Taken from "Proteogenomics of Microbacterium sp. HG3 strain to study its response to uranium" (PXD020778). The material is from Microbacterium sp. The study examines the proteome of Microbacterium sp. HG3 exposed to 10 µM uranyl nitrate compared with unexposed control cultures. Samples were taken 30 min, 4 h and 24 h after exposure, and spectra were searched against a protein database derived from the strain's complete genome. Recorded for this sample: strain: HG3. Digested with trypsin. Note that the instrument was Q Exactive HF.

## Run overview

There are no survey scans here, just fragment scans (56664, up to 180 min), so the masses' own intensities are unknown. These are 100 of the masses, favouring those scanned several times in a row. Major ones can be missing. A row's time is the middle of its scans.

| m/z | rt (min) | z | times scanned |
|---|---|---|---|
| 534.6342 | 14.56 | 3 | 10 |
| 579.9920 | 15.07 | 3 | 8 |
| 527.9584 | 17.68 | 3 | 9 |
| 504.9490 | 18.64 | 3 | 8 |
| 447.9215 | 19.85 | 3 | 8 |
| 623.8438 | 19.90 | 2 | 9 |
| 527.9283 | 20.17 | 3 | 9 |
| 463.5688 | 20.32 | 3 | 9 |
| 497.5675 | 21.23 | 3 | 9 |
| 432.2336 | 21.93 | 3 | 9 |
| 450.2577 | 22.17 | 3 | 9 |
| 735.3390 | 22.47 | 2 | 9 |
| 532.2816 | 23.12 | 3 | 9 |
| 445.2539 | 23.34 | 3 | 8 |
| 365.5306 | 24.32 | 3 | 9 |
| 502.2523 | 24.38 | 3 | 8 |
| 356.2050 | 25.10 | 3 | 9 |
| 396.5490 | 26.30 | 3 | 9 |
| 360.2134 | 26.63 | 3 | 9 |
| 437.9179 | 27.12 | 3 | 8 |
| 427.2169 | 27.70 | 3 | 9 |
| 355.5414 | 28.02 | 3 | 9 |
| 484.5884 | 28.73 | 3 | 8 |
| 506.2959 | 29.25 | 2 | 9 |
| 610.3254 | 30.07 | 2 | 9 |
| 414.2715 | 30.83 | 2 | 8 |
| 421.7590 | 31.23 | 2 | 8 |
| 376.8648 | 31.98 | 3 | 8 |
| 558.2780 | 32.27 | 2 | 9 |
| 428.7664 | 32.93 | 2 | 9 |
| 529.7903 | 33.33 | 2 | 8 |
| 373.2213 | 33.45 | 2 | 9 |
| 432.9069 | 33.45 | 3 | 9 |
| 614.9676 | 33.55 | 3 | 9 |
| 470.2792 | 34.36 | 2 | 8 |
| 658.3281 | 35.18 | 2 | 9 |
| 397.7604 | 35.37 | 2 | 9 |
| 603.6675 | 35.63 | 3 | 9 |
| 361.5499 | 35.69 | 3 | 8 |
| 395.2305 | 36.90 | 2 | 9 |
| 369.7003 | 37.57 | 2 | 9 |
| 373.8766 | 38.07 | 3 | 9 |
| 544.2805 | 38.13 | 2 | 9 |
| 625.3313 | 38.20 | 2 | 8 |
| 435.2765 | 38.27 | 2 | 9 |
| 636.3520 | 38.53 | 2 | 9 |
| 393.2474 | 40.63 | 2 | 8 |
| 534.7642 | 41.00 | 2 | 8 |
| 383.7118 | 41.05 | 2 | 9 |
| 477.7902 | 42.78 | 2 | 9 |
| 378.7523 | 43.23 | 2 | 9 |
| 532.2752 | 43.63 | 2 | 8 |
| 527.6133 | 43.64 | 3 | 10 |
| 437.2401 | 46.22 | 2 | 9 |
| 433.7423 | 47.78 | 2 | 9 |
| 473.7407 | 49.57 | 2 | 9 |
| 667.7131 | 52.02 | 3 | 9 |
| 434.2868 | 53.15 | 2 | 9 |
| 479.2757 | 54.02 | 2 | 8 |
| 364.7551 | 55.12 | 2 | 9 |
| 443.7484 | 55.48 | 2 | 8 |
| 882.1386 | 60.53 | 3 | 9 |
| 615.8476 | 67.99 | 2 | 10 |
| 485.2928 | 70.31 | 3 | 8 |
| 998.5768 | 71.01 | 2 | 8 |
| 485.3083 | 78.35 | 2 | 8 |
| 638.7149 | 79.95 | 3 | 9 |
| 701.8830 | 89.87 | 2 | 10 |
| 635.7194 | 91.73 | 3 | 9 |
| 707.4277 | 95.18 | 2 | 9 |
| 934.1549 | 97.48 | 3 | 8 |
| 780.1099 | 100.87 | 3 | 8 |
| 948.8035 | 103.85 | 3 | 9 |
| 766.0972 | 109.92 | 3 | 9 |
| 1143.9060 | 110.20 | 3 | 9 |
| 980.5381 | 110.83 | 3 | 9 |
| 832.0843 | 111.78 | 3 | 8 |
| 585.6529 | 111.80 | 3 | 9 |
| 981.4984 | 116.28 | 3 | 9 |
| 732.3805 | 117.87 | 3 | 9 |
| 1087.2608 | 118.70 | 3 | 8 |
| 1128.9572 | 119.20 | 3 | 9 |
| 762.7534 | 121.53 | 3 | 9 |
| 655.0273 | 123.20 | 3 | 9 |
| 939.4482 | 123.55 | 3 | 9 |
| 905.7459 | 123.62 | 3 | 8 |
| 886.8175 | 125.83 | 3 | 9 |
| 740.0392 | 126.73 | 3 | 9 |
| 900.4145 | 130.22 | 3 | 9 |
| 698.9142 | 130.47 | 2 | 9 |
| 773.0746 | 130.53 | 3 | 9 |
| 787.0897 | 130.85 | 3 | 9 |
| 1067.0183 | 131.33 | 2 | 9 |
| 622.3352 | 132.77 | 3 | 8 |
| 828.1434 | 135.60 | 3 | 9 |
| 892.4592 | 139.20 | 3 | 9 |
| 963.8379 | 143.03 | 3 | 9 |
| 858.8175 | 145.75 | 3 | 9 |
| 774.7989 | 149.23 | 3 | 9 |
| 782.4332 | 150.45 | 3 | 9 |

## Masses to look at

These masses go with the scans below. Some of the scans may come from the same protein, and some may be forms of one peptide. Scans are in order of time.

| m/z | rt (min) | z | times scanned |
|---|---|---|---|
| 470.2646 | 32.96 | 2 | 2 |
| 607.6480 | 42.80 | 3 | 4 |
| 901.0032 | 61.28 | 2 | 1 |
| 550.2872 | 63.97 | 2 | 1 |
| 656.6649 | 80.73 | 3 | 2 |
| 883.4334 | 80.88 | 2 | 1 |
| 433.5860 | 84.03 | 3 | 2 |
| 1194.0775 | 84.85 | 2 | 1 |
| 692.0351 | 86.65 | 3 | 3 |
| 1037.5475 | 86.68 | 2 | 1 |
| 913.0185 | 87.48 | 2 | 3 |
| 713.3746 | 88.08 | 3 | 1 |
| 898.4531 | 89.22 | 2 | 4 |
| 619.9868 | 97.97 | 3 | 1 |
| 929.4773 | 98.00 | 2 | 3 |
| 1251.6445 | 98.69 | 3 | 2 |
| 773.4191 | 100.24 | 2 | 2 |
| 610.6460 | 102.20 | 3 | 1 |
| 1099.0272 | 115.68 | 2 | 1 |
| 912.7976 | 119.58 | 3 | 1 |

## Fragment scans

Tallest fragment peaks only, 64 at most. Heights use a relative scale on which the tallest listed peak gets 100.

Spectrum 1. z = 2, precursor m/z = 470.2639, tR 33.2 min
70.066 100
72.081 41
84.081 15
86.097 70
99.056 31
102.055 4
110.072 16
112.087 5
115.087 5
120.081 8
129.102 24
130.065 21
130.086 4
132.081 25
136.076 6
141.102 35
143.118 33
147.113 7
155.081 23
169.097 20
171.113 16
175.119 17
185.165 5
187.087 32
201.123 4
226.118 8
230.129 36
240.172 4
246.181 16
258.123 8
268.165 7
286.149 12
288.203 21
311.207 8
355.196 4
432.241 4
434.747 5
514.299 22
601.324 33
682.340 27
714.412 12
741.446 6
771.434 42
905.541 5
Match: APGLSPELR, 90%
Assignments:
  70.066 P immonium
  86.097 L/I immonium
  102.055 E immonium
  112.087 R-NH3 immonium
  141.102 a_2
  143.118 internal GL-CO
  155.081 internal PG
  169.097 b_2
  171.113 internal GL
  175.119 y_1
  201.123 internal LS
  226.118 b_3
  268.165 internal PGL
  288.203 y_2
  355.196 internal PGLS
  434.747 y_8++
  514.299 y_4
  601.324 y_5
  714.412 y_6
  771.434 y_7

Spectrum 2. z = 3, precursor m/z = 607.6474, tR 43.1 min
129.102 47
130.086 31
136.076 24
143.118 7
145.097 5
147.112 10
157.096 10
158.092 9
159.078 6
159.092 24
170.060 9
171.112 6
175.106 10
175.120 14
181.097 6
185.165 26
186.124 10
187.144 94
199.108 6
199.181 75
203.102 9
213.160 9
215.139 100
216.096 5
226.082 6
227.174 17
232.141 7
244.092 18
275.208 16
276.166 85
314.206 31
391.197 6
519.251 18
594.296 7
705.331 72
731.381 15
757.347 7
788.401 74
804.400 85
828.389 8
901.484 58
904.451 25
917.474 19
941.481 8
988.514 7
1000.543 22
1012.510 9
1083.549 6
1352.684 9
Match: TTGKPAYNAIVWQDTR, 99%
Protein: Glycerol kinase GlpK (glpK, A0ACD4B1M4, Microbacterium maritypicum)
Assignments:
  136.076 Y immonium
  158.092 y_1-NH3
  159.092 W immonium
  175.106 a_2
  175.120 y_1
  203.102 b_2
  276.166 y_2
  391.197 y_3
  519.251 y_4
  705.331 y_5
  804.400 y_6
  904.451 b_9
  988.514 y_8
Probable second peptide in the scan: IINEPTAAALAYGM[Oxidation]DKK (3+, m/z 607.98): y_1 147.112, b_2 227.174, y_2 275.208, y_7 828.389, y_8 941.481, y_9 1012.510, y_10 1083.549, y_13 1352.684

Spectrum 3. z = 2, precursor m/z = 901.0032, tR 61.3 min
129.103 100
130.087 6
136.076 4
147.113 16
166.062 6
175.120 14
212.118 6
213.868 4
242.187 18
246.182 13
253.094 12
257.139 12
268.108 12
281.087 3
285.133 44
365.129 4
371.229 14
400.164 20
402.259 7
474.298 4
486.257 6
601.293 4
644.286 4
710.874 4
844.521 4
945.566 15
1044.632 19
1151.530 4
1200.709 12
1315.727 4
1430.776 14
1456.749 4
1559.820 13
Match: IKENDGVVTGTVIEVVK as its M+1 isotope, 90%
Protein: 30S ribosomal protein S1 (rpsA, A0ACD4B9M4, Microbacterium maritypicum)
Assignments:
  129.103 y_1-H2O
  130.087 y_1-NH3
  147.113 y_1
  242.187 b_2
  246.182 y_2
  371.229 b_3
  474.298 y_4
  844.521 y_8
  945.566 y_9
  1044.632 y_10
  1200.709 y_12

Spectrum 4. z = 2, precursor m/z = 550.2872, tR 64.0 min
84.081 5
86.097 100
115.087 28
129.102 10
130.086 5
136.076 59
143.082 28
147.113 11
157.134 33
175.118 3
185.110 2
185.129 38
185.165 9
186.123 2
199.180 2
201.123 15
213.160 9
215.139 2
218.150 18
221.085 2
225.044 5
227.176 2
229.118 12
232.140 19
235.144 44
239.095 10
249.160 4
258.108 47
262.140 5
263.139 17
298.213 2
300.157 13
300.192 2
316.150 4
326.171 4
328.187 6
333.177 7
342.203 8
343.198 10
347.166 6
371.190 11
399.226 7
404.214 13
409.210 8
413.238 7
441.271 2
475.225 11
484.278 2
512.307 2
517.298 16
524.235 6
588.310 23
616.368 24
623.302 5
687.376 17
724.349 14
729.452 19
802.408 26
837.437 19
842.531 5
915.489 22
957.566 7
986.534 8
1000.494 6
Match: VYLTVDFDK, 99%
Assignments:
  84.081 K-NH3 immonium
  86.097 L/I immonium
  129.102 y_1-H2O
  130.086 y_1-NH3
  136.076 Y immonium
  147.113 y_1
  235.144 a_2
  262.140 y_2
  263.139 b_2
  316.150 internal TVD
  409.210 y_3
  524.235 y_4
  623.302 y_5
  724.349 y_6
  837.437 y_7
  1000.494 y_8
Probable second peptide in the scan: LALDVLQDGR (2+, m/z 550.31): y_1 175.118, b_2 185.129, y_2 232.140, b_3 298.213, y_3 347.166, b_4 413.238, y_4 475.225, b_5 512.307, y_5 588.310, y_6 687.376, y_7 802.408, y_8 915.489

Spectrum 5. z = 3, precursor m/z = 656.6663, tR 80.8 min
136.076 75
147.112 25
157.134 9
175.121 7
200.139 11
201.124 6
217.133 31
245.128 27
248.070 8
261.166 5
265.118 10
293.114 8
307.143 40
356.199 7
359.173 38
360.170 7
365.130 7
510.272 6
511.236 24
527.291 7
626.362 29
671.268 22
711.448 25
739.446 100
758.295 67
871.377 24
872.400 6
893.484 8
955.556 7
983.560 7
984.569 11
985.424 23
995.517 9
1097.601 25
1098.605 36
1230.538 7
Match: VGDRVVLPFNISC[Carbamidomethyl]GFC[Carbamidomethyl]K, 99%
Assignments:
  147.112 y_1
  201.124 internal IS
  217.133 internal PF-CO
  245.128 internal PF
  248.070 internal SC[Carbamidomethyl]
  307.143 y_2
  359.173 internal PFN
  365.130 internal C[Carbamidomethyl]GF
  510.272 b_5-NH3
  511.236 y_4
  527.291 b_5
  626.362 b_6
  671.268 y_5
  711.448 a_7
  739.446 b_7
  758.295 y_6
  871.377 y_7
  983.560 b_9
  985.424 y_8
  1097.601 b_10

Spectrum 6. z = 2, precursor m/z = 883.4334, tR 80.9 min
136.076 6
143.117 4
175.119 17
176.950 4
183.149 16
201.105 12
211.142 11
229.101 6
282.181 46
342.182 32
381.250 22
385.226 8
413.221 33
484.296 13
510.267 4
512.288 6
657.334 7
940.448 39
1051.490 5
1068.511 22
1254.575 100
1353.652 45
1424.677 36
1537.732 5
Match: MPLAVGEQGPEFSFTR, 99%
Assignments:
  175.119 y_1
  183.149 internal PL-CO
  201.105 a_2
  211.142 internal PL
  229.101 b_2
  282.181 internal PLA
  342.182 b_3
  381.250 internal PLAV
  385.226 a_4
  413.221 b_4
  484.296 a_5
  510.267 y_4
  512.288 b_5
  657.334 y_5
  940.448 y_8
  1051.490 y_9-NH3
  1068.511 y_9
  1254.575 y_11
  1353.652 y_12
  1424.677 y_13

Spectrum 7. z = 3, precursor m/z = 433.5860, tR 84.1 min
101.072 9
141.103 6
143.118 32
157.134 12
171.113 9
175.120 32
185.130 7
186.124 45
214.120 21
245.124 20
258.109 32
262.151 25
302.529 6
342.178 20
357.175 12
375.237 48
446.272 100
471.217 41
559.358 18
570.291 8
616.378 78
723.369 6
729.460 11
Match: NVQEVIGLALSR, 99%
Protein: Glycerol kinase GlpK (glpK, A0ACD4B1M4, Microbacterium maritypicum)
Assignments:
  101.072 Q immonium
  143.118 internal IG-CO
  157.134 internal LA-CO
  171.113 internal IG
  175.120 y_1
  185.130 internal LA
  186.124 a_2
  214.120 b_2
  245.124 y_2-NH3
  258.109 internal QE
  262.151 y_2
  342.178 b_3
  357.175 internal VQE
  375.237 y_3
  446.272 y_4
  471.217 b_4
  559.358 y_5
  570.291 b_5
  616.378 y_6
  723.369 b_7-NH3
  729.460 y_7

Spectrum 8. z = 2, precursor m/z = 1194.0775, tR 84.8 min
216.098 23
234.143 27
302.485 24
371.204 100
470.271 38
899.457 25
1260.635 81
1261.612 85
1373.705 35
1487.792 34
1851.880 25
Match: NTYGTGC[Carbamidomethyl]FLIFNTGEEIVHSK, 90%
Protein: Glycerol kinase GlpK (glpK, A0ACD4B1M4, Microbacterium maritypicum)
Assignments:
  216.098 b_2
  234.143 y_2
  371.204 y_3
  470.271 y_4
  1260.635 y_11
  1373.705 y_12

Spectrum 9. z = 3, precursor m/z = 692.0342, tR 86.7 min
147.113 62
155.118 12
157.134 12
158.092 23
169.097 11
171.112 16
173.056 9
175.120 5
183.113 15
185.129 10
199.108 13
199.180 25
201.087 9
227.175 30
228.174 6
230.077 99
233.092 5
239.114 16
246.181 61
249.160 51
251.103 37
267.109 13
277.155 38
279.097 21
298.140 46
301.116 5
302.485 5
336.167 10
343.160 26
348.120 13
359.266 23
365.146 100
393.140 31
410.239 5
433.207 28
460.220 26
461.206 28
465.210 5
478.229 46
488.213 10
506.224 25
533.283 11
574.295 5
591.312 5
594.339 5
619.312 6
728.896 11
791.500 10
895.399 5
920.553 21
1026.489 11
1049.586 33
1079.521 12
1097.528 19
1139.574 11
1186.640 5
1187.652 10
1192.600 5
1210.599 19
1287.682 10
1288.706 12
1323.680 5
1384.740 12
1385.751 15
Match: GGDYLLAPTHEEAFTLLVK, 99%
Assignments:
  147.113 y_1
  230.077 b_3
  246.181 y_2
  336.167 internal PTH
  359.266 y_3
  365.146 a_4
  393.140 b_4
  465.210 internal PTHE
  478.229 a_5
  488.213 b_5-H2O
  506.224 b_5
  591.312 a_6
  619.312 b_6
  791.500 y_7
  920.553 y_8
  1049.586 y_9
  1186.640 y_10
  1287.682 y_11
  1384.740 y_12
  1385.751 y_12 iso1

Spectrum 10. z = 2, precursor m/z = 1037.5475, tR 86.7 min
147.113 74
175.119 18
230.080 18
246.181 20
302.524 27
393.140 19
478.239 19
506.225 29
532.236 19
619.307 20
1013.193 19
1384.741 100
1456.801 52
Same neutral mass as scan 9, at another charge and at about the same time. Shared peaks include that scan's b_3, b_4, b_5, b_6, y_1, y_2 and y_12.
Match: GGDYLLAPTHEEAFTLLVK, 90%
Assignments:
  147.113 y_1
  230.080 b_3
  246.181 y_2
  393.140 b_4
  506.225 b_5
  619.307 b_6
  1384.741 y_12

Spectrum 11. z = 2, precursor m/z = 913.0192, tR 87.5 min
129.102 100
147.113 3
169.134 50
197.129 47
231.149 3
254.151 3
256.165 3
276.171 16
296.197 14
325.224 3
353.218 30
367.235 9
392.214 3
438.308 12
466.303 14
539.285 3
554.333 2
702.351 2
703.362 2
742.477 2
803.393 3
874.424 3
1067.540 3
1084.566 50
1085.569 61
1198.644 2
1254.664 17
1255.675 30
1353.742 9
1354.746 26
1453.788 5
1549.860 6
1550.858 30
Match: FKPVVGLPLATYFSGTK, 99%
Protein: Glycerol kinase GlpK (glpK, A0ACD4B1M4, Microbacterium maritypicum)
Assignments:
  129.102 y_1-H2O
  147.113 y_1
  256.165 internal VVG
  276.171 b_2
  296.197 internal PVV
  325.224 internal KPV
  353.218 internal PVVG
  367.235 internal VGLP
  392.214 y_4
  466.303 internal PVVGL
  539.285 y_5
  554.333 b_5-NH3
  702.351 y_6
  803.393 y_7
  874.424 y_8
  1067.540 y_10-NH3
  1084.566 y_10
  1085.569 y_10 iso1
  1254.664 y_12
  1353.742 y_13
  1549.860 y_15

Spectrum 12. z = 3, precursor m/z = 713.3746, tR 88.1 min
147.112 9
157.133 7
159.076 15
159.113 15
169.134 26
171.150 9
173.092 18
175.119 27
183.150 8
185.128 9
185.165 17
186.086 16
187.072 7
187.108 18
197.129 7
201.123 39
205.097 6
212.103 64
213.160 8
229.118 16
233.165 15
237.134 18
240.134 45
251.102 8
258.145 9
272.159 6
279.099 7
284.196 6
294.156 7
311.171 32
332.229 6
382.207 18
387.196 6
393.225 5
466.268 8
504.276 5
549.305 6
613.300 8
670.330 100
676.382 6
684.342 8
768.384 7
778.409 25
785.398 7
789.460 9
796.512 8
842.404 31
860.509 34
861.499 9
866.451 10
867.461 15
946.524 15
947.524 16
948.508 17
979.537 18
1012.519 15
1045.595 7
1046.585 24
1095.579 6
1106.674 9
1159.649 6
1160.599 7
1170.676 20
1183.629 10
Match: VHGVYNPVLFGLGTAM[Oxidation]TFAK, 99%
Assignments:
  147.112 y_1
  201.123 y_2-NH3
  237.134 b_2
  272.159 internal LGT
  294.156 b_3
  311.171 internal NPV
  393.225 b_4
  466.268 y_4
  549.305 y_5-CH4SO
  613.300 y_5
  670.330 b_6
  684.342 y_6
  778.409 y_8-CH4SO
  785.398 y_7
  842.404 y_8
  866.451 b_8
  979.537 b_9
  1012.519 y_10
  1095.579 y_11-CH4SO
  1183.629 b_11
Probable second peptide in the scan: ASVVDYASDALVIEVTGDKGK (3+, m/z 713.04): b_2 159.076, b_3 258.145, y_3 332.229, y_5 504.276, y_9 946.524, y_10 1045.595

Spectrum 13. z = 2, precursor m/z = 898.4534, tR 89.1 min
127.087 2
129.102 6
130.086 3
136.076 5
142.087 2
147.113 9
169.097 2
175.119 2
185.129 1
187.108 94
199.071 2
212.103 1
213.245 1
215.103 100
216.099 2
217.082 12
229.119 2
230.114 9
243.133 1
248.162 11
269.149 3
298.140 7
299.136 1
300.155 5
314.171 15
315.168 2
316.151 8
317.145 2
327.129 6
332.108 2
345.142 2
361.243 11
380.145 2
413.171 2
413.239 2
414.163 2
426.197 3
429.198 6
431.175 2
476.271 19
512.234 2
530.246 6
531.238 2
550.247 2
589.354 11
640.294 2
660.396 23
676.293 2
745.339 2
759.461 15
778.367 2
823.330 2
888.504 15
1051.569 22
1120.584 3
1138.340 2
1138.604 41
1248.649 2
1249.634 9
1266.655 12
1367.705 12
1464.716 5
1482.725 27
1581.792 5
Match: DVVDTQSYEVALDLTK, 99%
Assignments:
  129.102 y_1-H2O
  130.086 y_1-NH3
  136.076 Y immonium
  147.113 y_1
  185.129 internal AL
  187.108 a_2
  199.071 internal DT-H2O
  212.103 internal TQ-H2O
  215.103 b_2
  216.099 internal QS
  217.082 internal DT
  229.119 internal EV
  230.114 internal TQ
  248.162 y_2
  298.140 internal VDT-H2O
  299.136 internal TQS-H2O
  300.155 internal EVA
  314.171 b_3
  316.151 internal VDT
  317.145 internal TQS
  327.129 internal DTQ-H2O
  345.142 internal DTQ
  361.243 y_3
  380.145 internal SYE
  413.239 internal EVAL
  429.198 b_4
  476.271 y_4
  512.234 b_5-H2O
  530.246 b_5
  589.354 y_5
  640.294 b_6-H2O
  660.396 y_6
  745.339 b_7
  759.461 y_7
  888.504 y_8
  1051.569 y_9
  1120.584 y_10-H2O
  1138.604 y_10
  1248.649 y_11-H2O
  1249.634 y_11-NH3
  1266.655 y_11
  1367.705 y_12
  1464.716 y_13-H2O
  1482.725 y_13
  1581.792 y_14

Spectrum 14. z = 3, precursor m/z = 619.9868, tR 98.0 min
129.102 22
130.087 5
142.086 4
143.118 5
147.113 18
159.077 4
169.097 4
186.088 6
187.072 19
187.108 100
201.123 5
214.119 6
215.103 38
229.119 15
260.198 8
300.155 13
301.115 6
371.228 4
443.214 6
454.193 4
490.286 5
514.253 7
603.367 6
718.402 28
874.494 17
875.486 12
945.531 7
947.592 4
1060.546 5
Match: DVLDAVNADAGVDLTELK, 99%
Protein: Glycerol kinase GlpK (glpK, A0ACD4B1M4, Microbacterium maritypicum)
Assignments:
  129.102 y_1-H2O
  130.087 y_1-NH3
  147.113 y_1
  159.077 internal DA-CO
  186.088 internal NA
  187.072 internal DA
  187.108 a_2
  201.123 internal LD-CO
  214.119 internal VN
  215.103 b_2
  229.119 internal LD
  260.198 y_2
  300.155 internal LDA
  301.115 internal NAD
  371.228 y_3-H2O
  443.214 b_4
  490.286 y_4
  514.253 b_5
  603.367 y_5
  718.402 y_6
  874.494 y_8
  945.531 y_9
  1060.546 y_10

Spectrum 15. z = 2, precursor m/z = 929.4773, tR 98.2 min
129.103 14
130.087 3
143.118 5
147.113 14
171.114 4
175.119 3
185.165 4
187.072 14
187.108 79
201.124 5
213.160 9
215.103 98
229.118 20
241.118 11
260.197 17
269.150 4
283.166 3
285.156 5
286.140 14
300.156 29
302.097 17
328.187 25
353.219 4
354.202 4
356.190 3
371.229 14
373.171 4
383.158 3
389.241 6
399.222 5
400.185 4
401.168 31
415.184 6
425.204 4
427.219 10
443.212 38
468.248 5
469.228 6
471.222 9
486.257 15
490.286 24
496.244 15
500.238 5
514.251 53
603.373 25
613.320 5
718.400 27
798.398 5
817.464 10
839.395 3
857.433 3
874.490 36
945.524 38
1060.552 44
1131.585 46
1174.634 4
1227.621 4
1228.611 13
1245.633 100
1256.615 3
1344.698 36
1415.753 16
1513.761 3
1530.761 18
The same neutral mass as scan 14, in a different charge state and at about the same time. Shared peaks include scan 14's y_1, y_2, y_4, y_5, y_6, y_8, y_9 and y_10.
Match: DVLDAVNADAGVDLTELK, 99%
Protein: Glycerol kinase GlpK (glpK, A0ACD4B1M4, Microbacterium maritypicum)
Assignments:
  129.103 y_1-H2O
  130.087 y_1-NH3
  143.118 internal AV-CO
  147.113 y_1
  171.114 internal AV
  185.165 internal VL-CO
  187.072 internal DA
  187.108 a_2
  201.124 internal LD-CO
  213.160 internal VL
  215.103 b_2
  229.118 internal LD
  260.197 y_2
  285.156 internal AVN
  286.140 internal DAV
  300.156 internal LDA
  328.187 b_3
  356.190 internal AVNA
  371.229 y_3-H2O
  389.241 y_3
  399.222 internal VLDA
  400.185 internal DAVN
  425.204 b_4-H2O
  443.212 b_4
  486.257 a_5
  490.286 y_4
  496.244 b_5-H2O
  514.251 b_5
  603.373 y_5
  613.320 b_6
  718.400 y_6
  798.398 b_8
  817.464 y_7
  874.490 y_8
  945.524 y_9
  1060.552 y_10
  1131.585 y_11
  1227.621 y_12-H2O
  1228.611 y_12-NH3
  1245.633 y_12
  1344.698 y_13
  1415.753 y_14
  1530.761 y_15

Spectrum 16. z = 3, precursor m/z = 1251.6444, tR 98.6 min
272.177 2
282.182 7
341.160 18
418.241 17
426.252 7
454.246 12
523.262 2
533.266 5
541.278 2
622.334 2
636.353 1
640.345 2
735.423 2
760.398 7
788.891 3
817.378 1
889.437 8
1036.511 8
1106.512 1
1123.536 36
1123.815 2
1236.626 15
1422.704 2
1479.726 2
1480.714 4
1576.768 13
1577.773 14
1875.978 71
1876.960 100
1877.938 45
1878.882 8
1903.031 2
Match: no peptide assigned

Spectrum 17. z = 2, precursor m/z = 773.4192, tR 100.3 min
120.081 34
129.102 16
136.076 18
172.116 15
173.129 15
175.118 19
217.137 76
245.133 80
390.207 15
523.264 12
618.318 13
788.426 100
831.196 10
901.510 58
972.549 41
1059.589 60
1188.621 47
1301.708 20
Match: MLLESAIGLVESGAR, 99%
Assignments:
  175.118 y_1
  217.137 a_2
  245.133 b_2
  390.207 y_4
  618.318 y_6
  788.426 y_8
  901.510 y_9
  972.549 y_10
  1059.589 y_11
  1188.621 y_12
  1301.708 y_13

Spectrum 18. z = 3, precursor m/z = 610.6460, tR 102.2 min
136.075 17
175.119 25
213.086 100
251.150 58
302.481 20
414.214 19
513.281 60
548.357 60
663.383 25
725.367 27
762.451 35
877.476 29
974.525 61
Match: HLYVPDMPDVDLFLR, 99%
Assignments:
  136.075 Y immonium
  175.119 y_1
  213.086 internal PD
  251.150 b_2
  414.214 b_3
  513.281 b_4
  548.357 y_4
  663.383 y_5
  725.367 b_6
  762.451 y_6
  877.476 y_7
  974.525 y_8

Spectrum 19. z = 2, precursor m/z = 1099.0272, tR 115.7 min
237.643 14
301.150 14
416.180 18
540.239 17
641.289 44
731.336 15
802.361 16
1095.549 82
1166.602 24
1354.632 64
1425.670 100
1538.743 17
Match: TGAADAATIAGMAPDEFLEAFK, 90%
Assignments:
  301.150 b_4
  416.180 b_5
  540.239 b_7-H2O
  641.289 b_8-H2O
  1095.549 y_9
  1354.632 y_12
  1425.670 y_13
  1538.743 y_14

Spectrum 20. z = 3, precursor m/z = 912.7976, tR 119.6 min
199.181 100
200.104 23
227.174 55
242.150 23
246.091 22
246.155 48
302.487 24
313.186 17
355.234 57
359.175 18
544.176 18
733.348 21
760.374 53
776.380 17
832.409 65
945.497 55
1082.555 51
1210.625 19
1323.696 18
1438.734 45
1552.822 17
Match: ILQAMDDALDVLDLQHIVETAGEAR, 90%
Assignments:
  199.181 a_2
  200.104 internal QA
  227.174 b_2
  242.150 internal LQ
  246.155 y_2
  313.186 internal LQA
  355.234 b_3
  733.348 y_7
  832.409 y_8
  945.497 y_9
  1082.555 y_10
  1210.625 y_11
  1323.696 y_12
  1438.734 y_13

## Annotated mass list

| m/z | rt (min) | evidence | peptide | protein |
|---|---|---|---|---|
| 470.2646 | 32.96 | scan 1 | APGLSPELR | - |
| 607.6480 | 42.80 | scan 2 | TTGKPAYNAIVWQDTR | glpK |
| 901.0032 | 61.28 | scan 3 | IKENDGVVTGTVIEVVK as its M+1 isotope | rpsA |
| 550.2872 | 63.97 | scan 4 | VYLTVDFDK | - |
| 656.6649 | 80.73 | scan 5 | VGDRVVLPFNISC[Carbamidomethyl]GFC[Carbamidomethyl]K | - |
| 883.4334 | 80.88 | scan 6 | MPLAVGEQGPEFSFTR | - |
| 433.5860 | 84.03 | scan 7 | NVQEVIGLALSR | glpK |
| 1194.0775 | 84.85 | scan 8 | NTYGTGC[Carbamidomethyl]FLIFNTGEEIVHSK | glpK |
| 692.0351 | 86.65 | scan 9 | GGDYLLAPTHEEAFTLLVK | - |
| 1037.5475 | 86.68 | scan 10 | GGDYLLAPTHEEAFTLLVK | - |
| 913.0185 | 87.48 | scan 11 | FKPVVGLPLATYFSGTK | glpK |
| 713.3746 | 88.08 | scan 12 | VHGVYNPVLFGLGTAM[Oxidation]TFAK | - |
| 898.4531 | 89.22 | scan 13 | DVVDTQSYEVALDLTK | - |
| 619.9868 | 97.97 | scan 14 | DVLDAVNADAGVDLTELK | glpK |
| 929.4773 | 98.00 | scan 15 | DVLDAVNADAGVDLTELK | glpK |
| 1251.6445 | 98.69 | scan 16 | unknown | - |
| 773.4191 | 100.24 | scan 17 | MLLESAIGLVESGAR | - |
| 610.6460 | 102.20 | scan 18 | HLYVPDMPDVDLFLR | - |
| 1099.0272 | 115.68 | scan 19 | TGAADAATIAGMAPDEFLEAFK | - |
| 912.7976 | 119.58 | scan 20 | ILQAMDDALDVLDLQHIVETAGEAR | - |

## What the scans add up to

- Scans 2, 7, 8, 11, 14 and 15: 5 peptides of Glycerol kinase GlpK (glpK, A0ACD4B1M4, Microbacterium maritypicum). These scans cover residues 54-65, 91-106, 123-139, 264-284 and 392-409 of its 504 residues.